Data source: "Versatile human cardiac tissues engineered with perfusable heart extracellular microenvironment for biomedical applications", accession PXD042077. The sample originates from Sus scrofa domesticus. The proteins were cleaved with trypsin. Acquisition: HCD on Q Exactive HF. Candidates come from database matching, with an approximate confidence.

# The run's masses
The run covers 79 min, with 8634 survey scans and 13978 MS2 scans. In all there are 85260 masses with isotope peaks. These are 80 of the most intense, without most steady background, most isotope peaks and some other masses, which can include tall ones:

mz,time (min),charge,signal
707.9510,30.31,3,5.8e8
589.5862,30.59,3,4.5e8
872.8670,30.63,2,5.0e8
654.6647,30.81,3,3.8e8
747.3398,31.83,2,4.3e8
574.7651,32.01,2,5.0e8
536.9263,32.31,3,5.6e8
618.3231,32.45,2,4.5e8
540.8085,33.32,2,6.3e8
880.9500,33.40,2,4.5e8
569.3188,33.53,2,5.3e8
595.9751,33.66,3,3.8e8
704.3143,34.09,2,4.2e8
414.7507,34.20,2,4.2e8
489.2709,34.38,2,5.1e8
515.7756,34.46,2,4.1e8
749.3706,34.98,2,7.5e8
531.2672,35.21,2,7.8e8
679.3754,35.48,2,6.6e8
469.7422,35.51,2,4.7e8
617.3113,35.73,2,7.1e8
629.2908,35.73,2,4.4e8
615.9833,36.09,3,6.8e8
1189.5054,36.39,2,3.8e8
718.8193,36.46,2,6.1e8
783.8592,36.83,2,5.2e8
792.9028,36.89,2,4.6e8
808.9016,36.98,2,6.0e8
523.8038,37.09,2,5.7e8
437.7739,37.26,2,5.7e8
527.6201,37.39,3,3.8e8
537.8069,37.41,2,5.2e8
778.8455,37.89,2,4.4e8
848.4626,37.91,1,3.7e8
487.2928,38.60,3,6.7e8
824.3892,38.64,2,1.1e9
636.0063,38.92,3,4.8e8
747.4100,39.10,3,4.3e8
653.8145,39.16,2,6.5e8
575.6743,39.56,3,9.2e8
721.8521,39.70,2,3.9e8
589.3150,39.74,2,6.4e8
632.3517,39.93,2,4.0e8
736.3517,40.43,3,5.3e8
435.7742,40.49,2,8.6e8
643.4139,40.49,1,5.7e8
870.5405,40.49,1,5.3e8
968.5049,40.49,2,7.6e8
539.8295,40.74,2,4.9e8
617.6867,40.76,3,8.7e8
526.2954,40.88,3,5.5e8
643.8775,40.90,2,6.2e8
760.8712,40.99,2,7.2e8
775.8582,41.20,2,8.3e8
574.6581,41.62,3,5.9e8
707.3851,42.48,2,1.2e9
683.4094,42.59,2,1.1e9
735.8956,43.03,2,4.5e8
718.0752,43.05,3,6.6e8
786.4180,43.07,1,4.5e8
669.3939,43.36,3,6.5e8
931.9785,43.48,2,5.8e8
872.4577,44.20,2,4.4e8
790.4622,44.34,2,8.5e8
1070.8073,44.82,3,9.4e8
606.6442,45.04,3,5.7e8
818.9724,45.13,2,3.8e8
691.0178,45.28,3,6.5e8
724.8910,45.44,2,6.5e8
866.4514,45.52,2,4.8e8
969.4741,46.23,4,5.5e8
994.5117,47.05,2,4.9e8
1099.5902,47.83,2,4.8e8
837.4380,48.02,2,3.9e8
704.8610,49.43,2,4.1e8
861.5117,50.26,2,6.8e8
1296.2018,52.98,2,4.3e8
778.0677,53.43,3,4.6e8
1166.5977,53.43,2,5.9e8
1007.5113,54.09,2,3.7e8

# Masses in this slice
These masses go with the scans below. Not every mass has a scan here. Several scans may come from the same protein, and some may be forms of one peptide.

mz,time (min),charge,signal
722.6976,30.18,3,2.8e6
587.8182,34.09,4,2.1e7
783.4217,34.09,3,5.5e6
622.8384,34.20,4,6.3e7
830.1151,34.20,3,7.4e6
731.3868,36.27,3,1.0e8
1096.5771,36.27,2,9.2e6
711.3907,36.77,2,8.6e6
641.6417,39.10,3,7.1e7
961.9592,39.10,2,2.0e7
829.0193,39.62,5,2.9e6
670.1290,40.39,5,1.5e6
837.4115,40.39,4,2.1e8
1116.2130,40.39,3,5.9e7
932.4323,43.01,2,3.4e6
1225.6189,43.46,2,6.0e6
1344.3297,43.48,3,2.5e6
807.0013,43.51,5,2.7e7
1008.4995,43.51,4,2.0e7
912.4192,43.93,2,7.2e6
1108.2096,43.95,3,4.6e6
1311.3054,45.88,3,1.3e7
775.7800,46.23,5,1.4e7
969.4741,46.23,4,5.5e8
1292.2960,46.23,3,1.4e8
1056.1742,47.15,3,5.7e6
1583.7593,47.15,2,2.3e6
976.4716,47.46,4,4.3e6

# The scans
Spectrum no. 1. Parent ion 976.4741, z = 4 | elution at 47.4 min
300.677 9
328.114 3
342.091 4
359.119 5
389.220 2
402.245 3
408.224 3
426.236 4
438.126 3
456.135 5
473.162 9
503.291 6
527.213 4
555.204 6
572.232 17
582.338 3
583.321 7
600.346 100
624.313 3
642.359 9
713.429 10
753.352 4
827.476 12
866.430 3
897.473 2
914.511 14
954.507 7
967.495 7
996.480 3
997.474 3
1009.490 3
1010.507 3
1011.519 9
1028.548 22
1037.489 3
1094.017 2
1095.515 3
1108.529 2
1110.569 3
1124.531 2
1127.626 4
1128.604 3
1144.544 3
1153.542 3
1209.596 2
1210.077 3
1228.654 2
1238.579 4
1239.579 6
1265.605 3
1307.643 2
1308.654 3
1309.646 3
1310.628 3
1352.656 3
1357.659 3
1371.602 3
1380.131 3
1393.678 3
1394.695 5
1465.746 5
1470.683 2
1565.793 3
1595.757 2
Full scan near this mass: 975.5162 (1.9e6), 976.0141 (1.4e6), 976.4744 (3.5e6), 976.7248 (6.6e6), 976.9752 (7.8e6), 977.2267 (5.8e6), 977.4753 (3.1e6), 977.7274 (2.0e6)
Assigned peaks: 402.245 (y3), 503.291 (y4), 600.346 (y5), 300.677 (y5^2+), 713.429 (y6), 827.476 (y7), 914.511 (y8), 1028.548 (y9), 1127.626 (y10), 1228.654 (y11), 359.119 (b3), 473.162 (b4), 572.232 (b5), 582.338 (y5-18), 583.321 (y5-17), 897.473 (y8-17), 1011.519 (y9-17), 866.430 (y15-17^2+), 342.091 (b3-17), 456.135 (b4-17), 555.204 (b5-17), 1380.131 (b23-17^2+), 426.236 (NIPT internal)
Interpretation: DNENVINEFS(+27.99)SELEKHQLYIDETVNSNIPTNLR, doubtful, 15%; alternatively DNENVINEFSS(+27.99)ELEKHQLYIDETVNSNIPTNLR, doubtful, 15%; alternatively another sequence or form, leaning, 70%

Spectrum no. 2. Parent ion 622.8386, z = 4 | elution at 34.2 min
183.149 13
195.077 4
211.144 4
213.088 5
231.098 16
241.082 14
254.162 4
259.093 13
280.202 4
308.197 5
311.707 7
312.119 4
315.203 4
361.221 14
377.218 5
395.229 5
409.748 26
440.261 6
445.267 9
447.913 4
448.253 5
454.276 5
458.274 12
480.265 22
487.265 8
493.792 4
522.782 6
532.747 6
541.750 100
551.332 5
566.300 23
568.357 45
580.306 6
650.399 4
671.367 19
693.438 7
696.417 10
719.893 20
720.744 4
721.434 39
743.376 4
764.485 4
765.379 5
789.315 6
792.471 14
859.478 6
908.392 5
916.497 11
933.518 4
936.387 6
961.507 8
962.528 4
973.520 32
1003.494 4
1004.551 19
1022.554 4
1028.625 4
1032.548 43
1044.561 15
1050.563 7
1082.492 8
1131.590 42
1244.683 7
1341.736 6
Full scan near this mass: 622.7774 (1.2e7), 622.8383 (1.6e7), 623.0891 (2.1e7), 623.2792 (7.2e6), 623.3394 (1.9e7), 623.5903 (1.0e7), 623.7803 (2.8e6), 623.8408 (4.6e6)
Assigned peaks: 315.203 (y3), 568.357 (y5), 696.417 (y6), 859.478 (y7), 916.497 (y8), 973.520 (y9), 487.265 (y9^2+), 1044.561 (y10), 522.782 (y10^2+), 1131.590 (y11), 566.300 (y11^2+), 1341.736 (y13), 671.367 (y13^2+), 447.913 (y13^3+), 719.893 (y14^2+), 480.265 (y14^3+), 259.093 (b2), 1050.563 (b10), 454.276 (y4-17), 551.332 (y5-17), 241.082 (b2-18), 312.119 (b3-18), 961.507 (b9-18), 1032.548 (b10-18), 231.098 (a2), 183.149 (PI-28 internal), 211.144 (PI internal), 254.162 (RP internal), 308.197 (PPI internal), 395.229 (PPIS internal), 650.399 (PSLRPV internal)
Interpretation: EEAPSLRPVAPPISAGGYQPRPAK, confident, 99%

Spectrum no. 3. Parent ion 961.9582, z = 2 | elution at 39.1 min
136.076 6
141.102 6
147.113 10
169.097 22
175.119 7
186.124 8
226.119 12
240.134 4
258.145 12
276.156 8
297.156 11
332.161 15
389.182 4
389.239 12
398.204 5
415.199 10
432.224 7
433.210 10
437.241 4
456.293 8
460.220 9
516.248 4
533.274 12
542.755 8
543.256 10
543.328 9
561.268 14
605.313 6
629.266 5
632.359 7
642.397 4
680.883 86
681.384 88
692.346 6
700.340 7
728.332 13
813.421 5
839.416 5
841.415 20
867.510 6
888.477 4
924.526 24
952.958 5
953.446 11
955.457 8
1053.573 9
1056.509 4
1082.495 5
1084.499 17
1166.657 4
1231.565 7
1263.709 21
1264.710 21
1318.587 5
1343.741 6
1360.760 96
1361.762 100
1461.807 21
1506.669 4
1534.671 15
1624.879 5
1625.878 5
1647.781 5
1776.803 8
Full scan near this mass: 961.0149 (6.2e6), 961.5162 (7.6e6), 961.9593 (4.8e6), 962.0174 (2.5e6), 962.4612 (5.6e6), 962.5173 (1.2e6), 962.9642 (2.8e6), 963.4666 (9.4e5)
Assigned peaks: 147.113 (y1), 276.156 (y2), 389.239 (y3), 605.313 (y5), 692.346 (y6), 839.416 (y7), 1082.495 (y9), 629.266 (b5), 728.332 (b6), 841.415 (b7), 955.457 (b8), 1084.499 (b9), 542.755 (b9^2+), 1231.565 (b10), 1318.587 (b11), 1534.671 (b13), 1776.803 (b15), 258.145 (y2-18), 700.340 (a6), 813.421 (a7), 1056.509 (a9), 952.958 (parent-18^2+), 953.446 (parent-17^2+), 543.256 (b9^2+ isotope)
Interpretation: RDNENVINEFSSELEK, confident, 99%
Looks chimeric with: GAPAYTPPLQGPQVSPLAR (2+), giving 175.119 (y1), 226.119 (b3), 297.156 (b4), 456.293 (y4), 460.220 (b5), 543.328 (y5), 561.268 (b6), 642.397 (y6), 867.510 (y8), 924.526 (y9)

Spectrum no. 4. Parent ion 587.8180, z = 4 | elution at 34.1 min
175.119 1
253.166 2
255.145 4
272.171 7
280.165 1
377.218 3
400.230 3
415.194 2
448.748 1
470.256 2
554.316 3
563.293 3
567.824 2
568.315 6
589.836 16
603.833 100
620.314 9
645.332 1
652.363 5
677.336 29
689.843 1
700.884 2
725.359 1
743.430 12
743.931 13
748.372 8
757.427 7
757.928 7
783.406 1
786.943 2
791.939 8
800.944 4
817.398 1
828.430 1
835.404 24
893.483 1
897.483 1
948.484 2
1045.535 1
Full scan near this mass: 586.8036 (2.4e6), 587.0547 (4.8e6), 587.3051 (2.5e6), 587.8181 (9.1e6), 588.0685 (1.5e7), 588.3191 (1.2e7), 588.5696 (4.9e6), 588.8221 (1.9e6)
Assigned peaks: 175.119 (y1), 272.171 (y2), 400.230 (y3), 563.293 (y4), 620.314 (y5), 677.336 (y6), 748.372 (y7), 835.404 (y8), 948.484 (y9), 1045.535 (y10), 415.194 (b3), 783.406 (b7), 470.256 (b8^2+), 568.315 (b10^2+), 603.833 (b11^2+), 652.363 (b12^2+), 700.884 (b13^2+), 757.427 (b14^2+), 800.944 (b15^2+), 893.483 (b18^2+), 255.145 (y2-17), 817.398 (y8-18), 791.939 (b15-18^2+), 757.928 (b14^2+ isotope)
Interpretation: REEAPSLRPVAPPISAGGYQPR, confident, 99%

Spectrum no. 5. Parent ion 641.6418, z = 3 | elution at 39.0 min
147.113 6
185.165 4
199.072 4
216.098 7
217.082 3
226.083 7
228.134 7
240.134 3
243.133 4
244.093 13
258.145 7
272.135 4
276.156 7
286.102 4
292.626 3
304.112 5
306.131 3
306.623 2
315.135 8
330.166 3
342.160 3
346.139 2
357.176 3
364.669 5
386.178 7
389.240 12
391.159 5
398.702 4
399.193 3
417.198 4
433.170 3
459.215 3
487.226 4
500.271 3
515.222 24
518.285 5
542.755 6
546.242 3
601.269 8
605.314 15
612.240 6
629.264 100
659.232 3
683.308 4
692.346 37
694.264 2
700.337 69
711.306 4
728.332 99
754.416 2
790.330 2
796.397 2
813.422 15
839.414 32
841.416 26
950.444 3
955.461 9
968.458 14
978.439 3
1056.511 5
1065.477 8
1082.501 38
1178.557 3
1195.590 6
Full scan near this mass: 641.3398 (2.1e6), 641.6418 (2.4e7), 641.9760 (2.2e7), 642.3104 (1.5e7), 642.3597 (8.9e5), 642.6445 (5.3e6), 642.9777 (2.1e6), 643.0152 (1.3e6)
Same neutral mass as scan 3, in a different charge state and at about the same time. Shared peaks include that scan's b9^2+, y1, y2, y3, y5, y6, y7 and y9.
Assigned peaks: 147.113 (y1), 276.156 (y2), 389.240 (y3), 518.285 (y4), 605.314 (y5), 692.346 (y6), 839.414 (y7), 968.458 (y8), 1082.501 (y9), 1195.590 (y10), 272.135 (b2), 386.178 (b3), 515.222 (b4), 629.264 (b5), 315.135 (b5^2+), 728.332 (b6), 364.669 (b6^2+), 841.416 (b7), 955.461 (b8), 542.755 (b9^2+), 258.145 (y2-18), 500.271 (y4-18), 950.444 (y8-18), 1065.477 (y9-17), 1178.557 (y10-17), 612.240 (b5-17), 306.131 (b5-18^2+), 306.623 (b5-17^2+), 711.306 (b6-17), 487.226 (a4), 601.269 (a5), 700.337 (a6), 813.422 (a7), 199.072 (SE-18 internal), 216.098 (NE-28 internal), 217.082 (SE internal), 226.083 (NE-18 internal), 228.134 (IN internal), 243.133 (EL internal), 244.093 (NE internal), 286.102 (SSE-18 internal), 304.112 (SSE internal), 330.166 (SEL internal), 357.176 (INE internal), 391.159 (NEF internal), 417.198 (SSEL internal)
Interpretation: RDNENVINEFSSELEK, confident, 99%

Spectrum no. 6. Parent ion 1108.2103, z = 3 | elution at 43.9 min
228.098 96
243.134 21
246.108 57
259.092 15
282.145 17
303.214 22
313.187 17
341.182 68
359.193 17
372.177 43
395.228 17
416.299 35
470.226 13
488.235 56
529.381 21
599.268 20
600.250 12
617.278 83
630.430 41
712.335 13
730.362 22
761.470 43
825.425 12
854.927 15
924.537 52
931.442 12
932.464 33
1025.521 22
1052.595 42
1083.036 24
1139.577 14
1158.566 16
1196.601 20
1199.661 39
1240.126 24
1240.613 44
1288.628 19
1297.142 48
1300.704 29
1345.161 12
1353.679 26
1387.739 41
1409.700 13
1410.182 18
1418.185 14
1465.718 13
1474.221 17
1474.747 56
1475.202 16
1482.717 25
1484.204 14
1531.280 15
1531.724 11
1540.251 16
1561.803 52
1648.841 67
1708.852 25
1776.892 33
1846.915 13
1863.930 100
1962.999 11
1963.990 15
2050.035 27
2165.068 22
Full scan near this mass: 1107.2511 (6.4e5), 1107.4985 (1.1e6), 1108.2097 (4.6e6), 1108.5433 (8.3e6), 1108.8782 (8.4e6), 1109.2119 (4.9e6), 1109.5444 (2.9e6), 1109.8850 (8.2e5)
Assigned peaks: 303.214 (y2), 416.299 (y3), 529.381 (y4), 630.430 (y5), 761.470 (y6), 924.537 (y7), 1052.595 (y8), 1199.661 (y9), 1300.704 (y10), 1387.739 (y11), 1561.803 (y13), 1648.841 (y14), 1776.892 (y15), 1863.930 (y16), 932.464 (y16^2+), 1962.999 (y17), 2050.035 (y18), 1025.521 (y18^2+), 2165.068 (y19), 1083.036 (y19^2+), 1139.577 (y20^2+), 1196.601 (y21^2+), 1240.126 (y22^2+), 1297.142 (y23^2+), 1353.679 (y24^2+), 1418.185 (y25^2+), 1482.717 (y26^2+), 246.108 (b2), 359.193 (b3), 488.235 (b4), 617.278 (b5), 730.362 (b6), 931.442 (b8), 1158.566 (b10), 1846.915 (y16-17), 1288.628 (y23-17^2+), 1345.161 (y24-17^2+), 1409.700 (y25-17^2+), 1474.221 (y26-17^2+), 228.098 (b2-18), 341.182 (b3-18), 470.226 (b4-18), 599.268 (b5-18), 243.134 (IE internal), 259.092 (EE internal), 372.177 (IEE internal), 1963.990 (y17 isotope)
Interpretation: (+57.02)-TSIEELNSNIDSVSQSSSSTFQYMTLLKR, leaning, 65%; alternatively another sequence or form, doubtful, 35%

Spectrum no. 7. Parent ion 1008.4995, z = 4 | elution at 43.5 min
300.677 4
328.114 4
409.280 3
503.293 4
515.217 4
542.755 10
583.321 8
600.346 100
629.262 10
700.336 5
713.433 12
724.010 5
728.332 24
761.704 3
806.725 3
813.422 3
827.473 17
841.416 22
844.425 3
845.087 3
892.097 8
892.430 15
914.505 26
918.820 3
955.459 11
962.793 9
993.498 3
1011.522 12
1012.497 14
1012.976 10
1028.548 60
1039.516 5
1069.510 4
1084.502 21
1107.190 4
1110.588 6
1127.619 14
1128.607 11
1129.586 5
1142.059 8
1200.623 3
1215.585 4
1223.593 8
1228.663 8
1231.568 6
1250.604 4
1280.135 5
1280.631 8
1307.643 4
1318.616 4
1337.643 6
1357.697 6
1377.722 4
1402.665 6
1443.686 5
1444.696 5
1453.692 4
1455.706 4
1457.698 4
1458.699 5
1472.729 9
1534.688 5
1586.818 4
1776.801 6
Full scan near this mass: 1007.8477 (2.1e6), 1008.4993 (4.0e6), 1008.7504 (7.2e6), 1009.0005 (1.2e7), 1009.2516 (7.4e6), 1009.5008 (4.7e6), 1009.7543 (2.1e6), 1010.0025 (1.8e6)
Against scan 5, this peptide measures about 2108.07 Da heavier. Recurring here: that scan's b4, b5, b6, b7, b8 and b9^2+.
Assigned peaks: 503.293 (y4), 600.346 (y5), 300.677 (y5^2+), 713.433 (y6), 827.473 (y7), 914.505 (y8), 1028.548 (y9), 1127.619 (y10), 1228.663 (y11), 1357.697 (y12), 1472.729 (y13), 515.217 (b4), 629.262 (b5), 728.332 (b6), 841.416 (b7), 955.459 (b8), 1084.502 (b9), 542.755 (b9^2+), 1231.568 (b10), 1534.688 (b13), 1776.801 (b15), 724.010 (b18^3+), 1142.059 (b19^2+), 761.704 (b19^3+), 1223.593 (b20^2+), 1280.135 (b21^2+), 1337.643 (b22^2+), 892.097 (b22^3+), 583.321 (y5-17), 1011.522 (y9-17), 1110.588 (y10-17), 1455.706 (y13-17), 1012.976 (b17-17^2+), 1443.686 (b24-18^2+), 700.336 (a6), 813.422 (a7), 892.430 (b22^3+ isotope), 1280.631 (b21^2+ isotope)
Interpretation: RDNENVINEFSSELEKHQLYIDETVNSNIPTNLR, confident, 99%

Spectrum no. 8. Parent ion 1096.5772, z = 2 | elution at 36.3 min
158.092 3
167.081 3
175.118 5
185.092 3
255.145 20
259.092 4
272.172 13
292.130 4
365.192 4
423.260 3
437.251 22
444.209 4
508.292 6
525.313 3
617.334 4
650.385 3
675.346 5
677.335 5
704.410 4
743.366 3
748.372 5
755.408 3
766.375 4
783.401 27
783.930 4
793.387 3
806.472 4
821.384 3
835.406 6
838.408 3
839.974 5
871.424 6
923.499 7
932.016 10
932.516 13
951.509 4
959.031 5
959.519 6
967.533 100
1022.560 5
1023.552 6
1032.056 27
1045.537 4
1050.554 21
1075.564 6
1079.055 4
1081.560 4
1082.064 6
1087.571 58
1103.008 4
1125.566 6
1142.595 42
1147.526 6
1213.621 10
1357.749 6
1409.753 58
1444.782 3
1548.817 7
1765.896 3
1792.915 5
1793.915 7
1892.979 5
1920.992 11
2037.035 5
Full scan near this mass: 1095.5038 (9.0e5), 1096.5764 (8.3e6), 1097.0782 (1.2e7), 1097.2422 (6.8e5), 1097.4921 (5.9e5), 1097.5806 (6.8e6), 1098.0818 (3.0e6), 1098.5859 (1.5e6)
Compared with scan 4, this peptide measures about 156.10 Da lighter. The peaks in common include that scan's y1, y2, y6, y7, y8 and y10. Moved by the same mass: that scan's b3 to 259.092 (b2 here).
Assigned peaks: 175.118 (y1), 272.172 (y2), 677.335 (y6), 748.372 (y7), 835.406 (y8), 1045.537 (y10), 1142.595 (y11), 1213.621 (y12), 1409.753 (y14), 839.974 (y16^2+), 932.016 (y18^2+), 967.533 (y19^2+), 1032.056 (y20^2+), 259.092 (b2), 783.401 (b7), 1050.554 (b10), 1357.749 (b13), 1444.782 (b14), 1792.915 (b18), 1920.992 (b19), 158.092 (y1-17), 255.145 (y2-17), 1125.566 (y11-17), 1548.817 (y15-17), 923.499 (y18-17^2+), 959.031 (y19-17^2+), 1023.552 (y20-17^2+), 766.375 (b7-17), 755.408 (a7), 1022.560 (a10), 1892.979 (a19), 1087.571 (parent-18^2+), 167.081 (PS-18 internal), 185.092 (PS internal), 292.130 (YQ internal), 932.516 (y18^2+ isotope), 1793.915 (b18 isotope)
Interpretation: EEAPSLRPVAPPISAGGYQPR, confident, 99%

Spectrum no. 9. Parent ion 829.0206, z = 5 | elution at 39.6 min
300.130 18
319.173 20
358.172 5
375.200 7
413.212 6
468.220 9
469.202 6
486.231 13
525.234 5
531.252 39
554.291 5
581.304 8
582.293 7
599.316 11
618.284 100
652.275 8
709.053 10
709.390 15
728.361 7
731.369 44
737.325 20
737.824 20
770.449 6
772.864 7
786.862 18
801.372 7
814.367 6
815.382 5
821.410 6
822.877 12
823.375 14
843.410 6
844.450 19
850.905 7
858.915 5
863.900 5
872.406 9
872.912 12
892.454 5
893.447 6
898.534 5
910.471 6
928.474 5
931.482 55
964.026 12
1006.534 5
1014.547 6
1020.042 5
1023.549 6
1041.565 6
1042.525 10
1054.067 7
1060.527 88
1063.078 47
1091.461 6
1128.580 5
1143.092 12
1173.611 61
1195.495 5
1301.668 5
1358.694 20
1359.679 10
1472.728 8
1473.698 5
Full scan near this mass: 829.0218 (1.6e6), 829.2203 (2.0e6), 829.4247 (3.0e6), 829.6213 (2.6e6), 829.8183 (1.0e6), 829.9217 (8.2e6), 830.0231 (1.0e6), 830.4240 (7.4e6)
Assigned peaks: nothing assigned
Interpretation: unknown

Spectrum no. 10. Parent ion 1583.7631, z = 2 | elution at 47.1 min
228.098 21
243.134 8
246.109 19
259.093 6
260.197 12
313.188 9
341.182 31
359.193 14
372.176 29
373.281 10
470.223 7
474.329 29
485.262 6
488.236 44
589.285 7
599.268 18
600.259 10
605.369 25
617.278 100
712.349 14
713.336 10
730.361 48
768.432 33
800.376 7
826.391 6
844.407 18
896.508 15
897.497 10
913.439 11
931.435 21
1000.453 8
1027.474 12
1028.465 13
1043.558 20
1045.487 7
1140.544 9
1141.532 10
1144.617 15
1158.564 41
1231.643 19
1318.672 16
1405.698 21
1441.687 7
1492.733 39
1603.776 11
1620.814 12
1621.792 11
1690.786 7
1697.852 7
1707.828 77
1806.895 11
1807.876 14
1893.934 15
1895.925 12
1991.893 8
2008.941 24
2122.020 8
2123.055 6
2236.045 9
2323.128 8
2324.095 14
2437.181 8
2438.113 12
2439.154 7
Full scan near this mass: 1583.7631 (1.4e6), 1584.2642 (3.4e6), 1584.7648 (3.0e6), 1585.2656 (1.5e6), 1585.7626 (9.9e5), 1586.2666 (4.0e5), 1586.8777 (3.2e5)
Assigned peaks: 260.197 (y2), 373.281 (y3), 474.329 (y4), 605.369 (y5), 768.432 (y6), 1043.558 (y8), 1144.617 (y9), 1231.643 (y10), 1318.672 (y11), 1405.698 (y12), 1492.733 (y13), 1620.814 (y14), 1707.828 (y15), 1806.895 (y16), 1893.934 (y17), 2008.941 (y18), 2122.020 (y19), 2323.128 (y21), 2437.181 (y22), 246.109 (b2), 359.193 (b3), 488.236 (b4), 617.278 (b5), 730.361 (b6), 844.407 (b7), 931.435 (b8), 1045.487 (b9), 1158.564 (b10), 1603.776 (y14-17), 1690.786 (y15-17), 228.098 (b2-18), 341.182 (b3-18), 470.223 (b4-18), 599.268 (b5-18), 712.349 (b6-18), 826.391 (b7-18), 1027.474 (b9-18), 1028.465 (b9-17), 1140.544 (b10-18), 1141.532 (b10-17), 1441.687 (b13-18), 589.285 (a5), 243.134 (IE internal), 259.093 (EE internal), 372.176 (IEE internal), 485.262 (IEEL internal)
Interpretation: (+57.02)-TSIEELNSNIDSVSQSSSSTFQYMTLLK, leaning, 75%; alternatively another sequence or form, doubtful, 25%

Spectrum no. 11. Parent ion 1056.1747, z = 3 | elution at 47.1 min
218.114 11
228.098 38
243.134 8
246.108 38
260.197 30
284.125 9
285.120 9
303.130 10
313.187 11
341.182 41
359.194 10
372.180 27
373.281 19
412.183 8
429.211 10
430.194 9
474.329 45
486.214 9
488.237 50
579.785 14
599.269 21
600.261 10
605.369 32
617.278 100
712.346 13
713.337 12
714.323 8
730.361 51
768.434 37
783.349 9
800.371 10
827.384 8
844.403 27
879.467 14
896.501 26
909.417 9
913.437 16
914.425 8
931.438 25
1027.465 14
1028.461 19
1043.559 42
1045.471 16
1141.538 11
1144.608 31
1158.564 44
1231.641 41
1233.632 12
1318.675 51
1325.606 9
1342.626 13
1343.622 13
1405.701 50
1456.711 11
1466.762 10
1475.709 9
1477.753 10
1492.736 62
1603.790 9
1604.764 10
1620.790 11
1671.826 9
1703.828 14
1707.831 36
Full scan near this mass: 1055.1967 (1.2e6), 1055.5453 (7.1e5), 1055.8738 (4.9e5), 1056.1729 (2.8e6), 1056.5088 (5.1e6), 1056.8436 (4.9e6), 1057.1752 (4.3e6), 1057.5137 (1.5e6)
Assigned peaks: 260.197 (y2), 373.281 (y3), 474.329 (y4), 605.369 (y5), 768.434 (y6), 1043.559 (y8), 1144.608 (y9), 1231.641 (y10), 1318.675 (y11), 1405.701 (y12), 1492.736 (y13), 1620.790 (y14), 1707.831 (y15), 246.108 (b2), 359.194 (b3), 488.237 (b4), 617.278 (b5), 730.361 (b6), 844.403 (b7), 931.438 (b8), 1045.471 (b9), 1158.564 (b10), 879.467 (y7-17), 1475.709 (y13-17), 228.098 (b2-18), 341.182 (b3-18), 599.269 (b5-18), 712.346 (b6-18), 827.384 (b7-17), 1027.465 (b9-18), 1028.461 (b9-17), 1141.538 (b10-17), 218.114 (a2), 243.134 (IE internal), 285.120 (SQS-18 internal), 303.130 (SQS internal), 429.211 (LNSN internal), 430.194 (SNID internal)
Interpretation: (+57.02)-TSIEELNSNIDSVSQSSSSTFQYMTLLK, leaning, 65%; alternatively another sequence or form, doubtful, 35%

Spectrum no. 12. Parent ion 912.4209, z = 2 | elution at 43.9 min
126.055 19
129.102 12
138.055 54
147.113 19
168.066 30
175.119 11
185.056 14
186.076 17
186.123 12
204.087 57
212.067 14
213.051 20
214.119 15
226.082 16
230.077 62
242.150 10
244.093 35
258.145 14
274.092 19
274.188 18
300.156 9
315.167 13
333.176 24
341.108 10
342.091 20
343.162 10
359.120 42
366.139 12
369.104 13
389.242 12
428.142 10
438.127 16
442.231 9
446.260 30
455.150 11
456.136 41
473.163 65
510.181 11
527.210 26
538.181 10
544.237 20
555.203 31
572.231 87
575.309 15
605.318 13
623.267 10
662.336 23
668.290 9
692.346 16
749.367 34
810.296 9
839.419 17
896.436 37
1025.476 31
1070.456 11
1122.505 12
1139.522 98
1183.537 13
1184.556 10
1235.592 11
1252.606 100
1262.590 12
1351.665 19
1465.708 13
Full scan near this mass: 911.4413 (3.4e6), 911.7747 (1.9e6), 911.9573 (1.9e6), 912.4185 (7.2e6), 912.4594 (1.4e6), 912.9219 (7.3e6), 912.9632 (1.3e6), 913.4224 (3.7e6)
Assigned peaks: 147.113 (y1), 333.176 (y2), 446.260 (y3), 575.309 (y4), 662.336 (y5), 749.367 (y6), 896.436 (y7), 1025.476 (y8), 1139.522 (y9), 1252.606 (y10), 1351.665 (y11), 1465.708 (y12), 230.077 (b2), 359.120 (b3), 473.163 (b4), 572.231 (b5), 129.102 (y1-18), 315.167 (y2-18), 1122.505 (y9-17), 212.067 (b2-18), 213.051 (b2-17), 341.108 (b3-18), 342.091 (b3-17), 455.150 (b4-18), 456.136 (b4-17), 555.203 (b5-17), 668.290 (b6-17), 544.237 (a5), 186.123 (NV-28 internal), 214.119 (NV internal), 226.082 (NE-18 internal), 244.093 (NE internal), 300.156 (LE(+57.02) internal), 343.162 (ENV internal)
Interpretation: DNENVINEFSSELE(+57.02)K, leaning, 75%; alternatively another sequence or form, doubtful, 25%

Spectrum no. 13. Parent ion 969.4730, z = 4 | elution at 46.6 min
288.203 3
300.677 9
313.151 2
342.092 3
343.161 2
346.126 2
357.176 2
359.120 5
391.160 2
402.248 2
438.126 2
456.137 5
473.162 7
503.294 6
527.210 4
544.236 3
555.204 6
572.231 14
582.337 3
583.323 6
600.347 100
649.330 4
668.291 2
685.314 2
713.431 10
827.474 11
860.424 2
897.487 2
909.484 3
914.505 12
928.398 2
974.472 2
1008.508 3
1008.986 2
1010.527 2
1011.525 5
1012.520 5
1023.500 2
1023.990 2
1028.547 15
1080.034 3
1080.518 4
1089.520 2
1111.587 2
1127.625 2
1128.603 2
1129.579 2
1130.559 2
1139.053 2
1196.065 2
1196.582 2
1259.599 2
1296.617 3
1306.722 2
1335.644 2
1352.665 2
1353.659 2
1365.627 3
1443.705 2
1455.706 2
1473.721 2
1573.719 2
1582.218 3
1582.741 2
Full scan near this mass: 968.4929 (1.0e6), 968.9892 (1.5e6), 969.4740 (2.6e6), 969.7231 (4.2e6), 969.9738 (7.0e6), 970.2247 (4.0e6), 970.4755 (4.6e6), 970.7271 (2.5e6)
Compared with scan 7, this peptide measures about 156.11 Da lighter. Shared peaks include scan 7's y4, y5, y5^2+, y6, y7, y8, y9 and y10. Moved by the same mass: that scan's b4 to 359.120 (b3 here), b5 to 473.162 (b4 here), b6 to 572.231 (b5 here), b7 to 685.314 (b6 here), b9 to 928.398 (b8 here).
Assigned peaks: 288.203 (y2), 402.248 (y3), 503.294 (y4), 600.347 (y5), 300.677 (y5^2+), 713.431 (y6), 827.474 (y7), 914.505 (y8), 1028.547 (y9), 1127.625 (y10), 359.120 (b3), 473.162 (b4), 572.231 (b5), 685.314 (b6), 928.398 (b8), 1259.599 (b21^2+), 582.337 (y5-18), 583.323 (y5-17), 897.487 (y8-17), 1011.525 (y9-17), 1455.706 (y13-17), 342.092 (b3-17), 456.137 (b4-17), 555.204 (b5-17), 668.291 (b6-17), 1365.627 (b23-18^2+), 544.236 (a5), 313.151 (PTN internal), 343.161 (ENV internal), 346.126 (DET internal), 357.176 (INE internal), 391.160 (NEF internal), 1012.520 (y9-17 isotope)
Interpretation: DNENVINEFSSELEKHQLYIDETVNSNIPTNLR, fairly confident, 90%

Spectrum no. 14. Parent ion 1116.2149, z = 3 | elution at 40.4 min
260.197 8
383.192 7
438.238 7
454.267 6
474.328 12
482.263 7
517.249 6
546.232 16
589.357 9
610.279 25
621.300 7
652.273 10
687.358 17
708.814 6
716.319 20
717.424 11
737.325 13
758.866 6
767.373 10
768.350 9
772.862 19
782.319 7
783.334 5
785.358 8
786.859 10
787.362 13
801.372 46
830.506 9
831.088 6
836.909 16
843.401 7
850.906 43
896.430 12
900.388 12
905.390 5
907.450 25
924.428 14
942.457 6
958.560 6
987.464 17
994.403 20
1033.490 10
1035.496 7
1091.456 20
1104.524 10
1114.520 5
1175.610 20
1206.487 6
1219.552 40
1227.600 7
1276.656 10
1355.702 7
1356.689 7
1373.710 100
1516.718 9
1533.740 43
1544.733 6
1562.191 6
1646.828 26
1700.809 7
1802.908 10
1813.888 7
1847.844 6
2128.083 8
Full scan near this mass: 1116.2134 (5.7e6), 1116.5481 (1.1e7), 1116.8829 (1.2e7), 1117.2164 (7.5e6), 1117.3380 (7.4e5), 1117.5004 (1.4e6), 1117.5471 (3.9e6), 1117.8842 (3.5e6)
Assigned peaks: 260.197 (y2), 474.328 (y4), 589.357 (y5), 830.506 (y7), 958.560 (y8), 1175.610 (y10), 1276.656 (y11), 1373.710 (y12), 687.358 (y12^2+), 1533.740 (y13), 767.373 (y13^2+), 1646.828 (y14), 1802.908 (y16), 2128.083 (y19), 438.238 (b4), 896.430 (b9), 1033.490 (b10), 517.249 (b10^2+), 1104.524 (b11), 1219.552 (b12), 610.279 (b12^2+), 716.319 (b14^2+), 772.862 (b15^2+), 801.372 (b16^2+), 1700.809 (b17), 850.906 (b17^2+), 1813.888 (b18), 907.450 (b18^2+), 987.464 (b19^2+), 1355.702 (y12-18), 1356.689 (y12-17), 1516.718 (y13-17), 758.866 (y13-17^2+), 383.192 (PDLG internal), 482.263 (PDLGV internal)
Interpretation: KPPDAGGC(+57.02)LHADPDLGVLC(+57.02)PTGC(+57.02)QLQDTLLK, confident, 99%

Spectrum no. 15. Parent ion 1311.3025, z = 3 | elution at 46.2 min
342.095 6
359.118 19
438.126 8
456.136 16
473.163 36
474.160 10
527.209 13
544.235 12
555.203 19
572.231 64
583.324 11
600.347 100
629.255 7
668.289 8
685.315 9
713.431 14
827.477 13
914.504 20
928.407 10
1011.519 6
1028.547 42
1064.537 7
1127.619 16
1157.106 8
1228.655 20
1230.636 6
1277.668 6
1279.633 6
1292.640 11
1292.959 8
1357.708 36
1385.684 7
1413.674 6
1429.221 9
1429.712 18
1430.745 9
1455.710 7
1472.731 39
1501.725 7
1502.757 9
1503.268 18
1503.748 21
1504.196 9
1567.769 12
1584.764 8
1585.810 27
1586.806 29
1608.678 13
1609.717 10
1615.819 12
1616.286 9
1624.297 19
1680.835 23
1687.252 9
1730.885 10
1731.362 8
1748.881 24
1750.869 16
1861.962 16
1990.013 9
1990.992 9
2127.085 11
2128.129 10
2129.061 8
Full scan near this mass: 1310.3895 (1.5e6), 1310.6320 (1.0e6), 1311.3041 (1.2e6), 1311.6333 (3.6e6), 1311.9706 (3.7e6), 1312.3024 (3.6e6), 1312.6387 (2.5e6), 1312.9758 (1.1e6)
Assigned peaks: 600.347 (y5), 713.431 (y6), 827.477 (y7), 914.504 (y8), 1028.547 (y9), 1127.619 (y10), 1228.655 (y11), 1357.708 (y12), 1472.731 (y13), 1585.810 (y14), 1748.881 (y15), 1861.962 (y16), 1990.013 (y17), 2127.085 (y18), 1277.668 (y21^2+), 1429.221 (y24^2+), 1502.757 (y25^2+), 1624.297 (y27^2+), 1680.835 (y28^2+), 359.118 (b3), 473.163 (b4), 572.231 (b5), 685.315 (b6), 928.407 (b8), 583.324 (y5-17), 1011.519 (y9-17), 1455.710 (y13-17), 1730.885 (y15-18), 342.095 (b3-17), 456.136 (b4-17), 555.203 (b5-17), 668.289 (b6-17), 544.235 (a5), 1429.712 (y24^2+ isotope), 1503.268 (y25^2+ isotope), 1586.806 (y14 isotope)
Interpretation: DNENVINEFSSELEK(+57.02)HQLYIDETVNSNIPTNLR, doubtful, 30%; alternatively DNENVINEFSSELEKH(+57.02)QLYIDETVNSNIPTNLR, doubtful, 25%; alternatively DNENVINEFSSELE(+57.02)KHQLYIDETVNSNIPTNLR, doubtful, 20%; alternatively another sequence or form, doubtful, 25%

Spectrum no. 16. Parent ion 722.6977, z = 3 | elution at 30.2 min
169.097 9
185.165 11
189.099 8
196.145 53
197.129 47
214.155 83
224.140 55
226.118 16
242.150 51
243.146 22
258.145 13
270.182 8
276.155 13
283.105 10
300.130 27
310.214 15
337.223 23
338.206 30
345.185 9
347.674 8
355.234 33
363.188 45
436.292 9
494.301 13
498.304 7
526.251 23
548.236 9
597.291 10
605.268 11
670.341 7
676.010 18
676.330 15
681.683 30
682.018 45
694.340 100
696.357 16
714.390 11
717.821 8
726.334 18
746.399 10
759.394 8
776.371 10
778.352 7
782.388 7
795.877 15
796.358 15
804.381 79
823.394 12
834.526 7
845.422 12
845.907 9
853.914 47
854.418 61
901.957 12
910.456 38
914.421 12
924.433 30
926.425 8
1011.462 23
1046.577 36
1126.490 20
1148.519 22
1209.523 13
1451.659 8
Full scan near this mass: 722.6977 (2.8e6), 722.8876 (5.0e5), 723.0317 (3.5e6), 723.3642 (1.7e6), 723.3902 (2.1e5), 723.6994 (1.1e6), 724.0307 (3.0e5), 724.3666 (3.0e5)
Assigned peaks: nothing assigned
Interpretation: unassigned

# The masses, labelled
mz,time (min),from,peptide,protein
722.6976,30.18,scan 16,unknown,-
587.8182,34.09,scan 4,REEAPSLRPVAPPISAGGYQPR,Fibrinogen beta chain (A0A480TMT6)
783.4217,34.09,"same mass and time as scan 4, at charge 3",REEAPSLRPVAPPISAGGYQPR,Fibrinogen beta chain (A0A480TMT6)
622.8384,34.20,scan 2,EEAPSLRPVAPPISAGGYQPRPAK,Fibrinogen beta chain (A0A480TMT6)
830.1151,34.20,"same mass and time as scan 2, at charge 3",EEAPSLRPVAPPISAGGYQPRPAK,Fibrinogen beta chain (A0A480TMT6)
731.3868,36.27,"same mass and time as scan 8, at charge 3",EEAPSLRPVAPPISAGGYQPR,Fibrinogen beta chain (A0A480TMT6)
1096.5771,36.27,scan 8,EEAPSLRPVAPPISAGGYQPR,Fibrinogen beta chain (A0A480TMT6)
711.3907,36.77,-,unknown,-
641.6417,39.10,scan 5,RDNENVINEFSSELEK,Fibrinogen beta chain (A0A480TMT6)
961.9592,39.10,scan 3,RDNENVINEFSSELEK,Fibrinogen beta chain (A0A480TMT6)
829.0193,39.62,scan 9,unknown,-
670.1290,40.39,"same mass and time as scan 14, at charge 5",KPPDAGGC(+57.02)LHADPDLGVLC(+57.02)PTGC(+57.02)QLQDTLLK,Fibrinogen beta chain (A0A480TMT6)
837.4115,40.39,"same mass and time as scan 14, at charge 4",KPPDAGGC(+57.02)LHADPDLGVLC(+57.02)PTGC(+57.02)QLQDTLLK,Fibrinogen beta chain (A0A480TMT6)
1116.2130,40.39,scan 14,KPPDAGGC(+57.02)LHADPDLGVLC(+57.02)PTGC(+57.02)QLQDTLLK,Fibrinogen beta chain (A0A480TMT6)
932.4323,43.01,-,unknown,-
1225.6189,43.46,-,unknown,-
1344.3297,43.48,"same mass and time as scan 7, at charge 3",RDNENVINEFSSELEKHQLYIDETVNSNIPTNLR,Fibrinogen beta chain (A0A480TMT6)
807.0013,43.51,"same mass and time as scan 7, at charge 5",RDNENVINEFSSELEKHQLYIDETVNSNIPTNLR,Fibrinogen beta chain (A0A480TMT6)
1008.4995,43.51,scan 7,RDNENVINEFSSELEKHQLYIDETVNSNIPTNLR,Fibrinogen beta chain (A0A480TMT6)
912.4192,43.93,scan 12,DNENVINEFSSELE(+57.02)K (uncertain),"Fibrinogen beta chain (A0A480TMT6), if the peptide is right"
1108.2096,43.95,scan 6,(+57.02)-TSIEELNSNIDSVSQSSSSTFQYMTLLKR (uncertain),"Fibrinogen beta chain (A0A480TMT6), if the peptide is right"
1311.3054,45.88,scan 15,DNENVINEFSSELEK(+57.02)HQLYIDETVNSNIPTNLR (only a guess),"Fibrinogen beta chain (A0A480TMT6), if the peptide is right"
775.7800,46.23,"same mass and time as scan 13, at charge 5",DNENVINEFSSELEKHQLYIDETVNSNIPTNLR,Fibrinogen beta chain (A0A480TMT6)
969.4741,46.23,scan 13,DNENVINEFSSELEKHQLYIDETVNSNIPTNLR,Fibrinogen beta chain (A0A480TMT6)
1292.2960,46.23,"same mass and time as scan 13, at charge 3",DNENVINEFSSELEKHQLYIDETVNSNIPTNLR,Fibrinogen beta chain (A0A480TMT6)
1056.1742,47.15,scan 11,(+57.02)-TSIEELNSNIDSVSQSSSSTFQYMTLLK (uncertain),"Fibrinogen beta chain (A0A480TMT6), if the peptide is right"
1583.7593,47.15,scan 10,(+57.02)-TSIEELNSNIDSVSQSSSSTFQYMTLLK (uncertain),"Fibrinogen beta chain (A0A480TMT6), if the peptide is right"
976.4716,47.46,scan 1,DNENVINEFS(+27.99)SELEKHQLYIDETVNSNIPTNLR (only a guess),"Fibrinogen beta chain (A0A480TMT6), if the peptide is right"

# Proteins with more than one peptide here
- Scans 2, 3, 4, 5, 7, 8, 13 and 14: 7 peptides of Fibrinogen beta chain (A0A480TMT6). These scans cover residues 57-81, 92-122 and 167-200 of its 495 residues. Scans 1, 6, 10, 11, 12 and 15 may belong here too.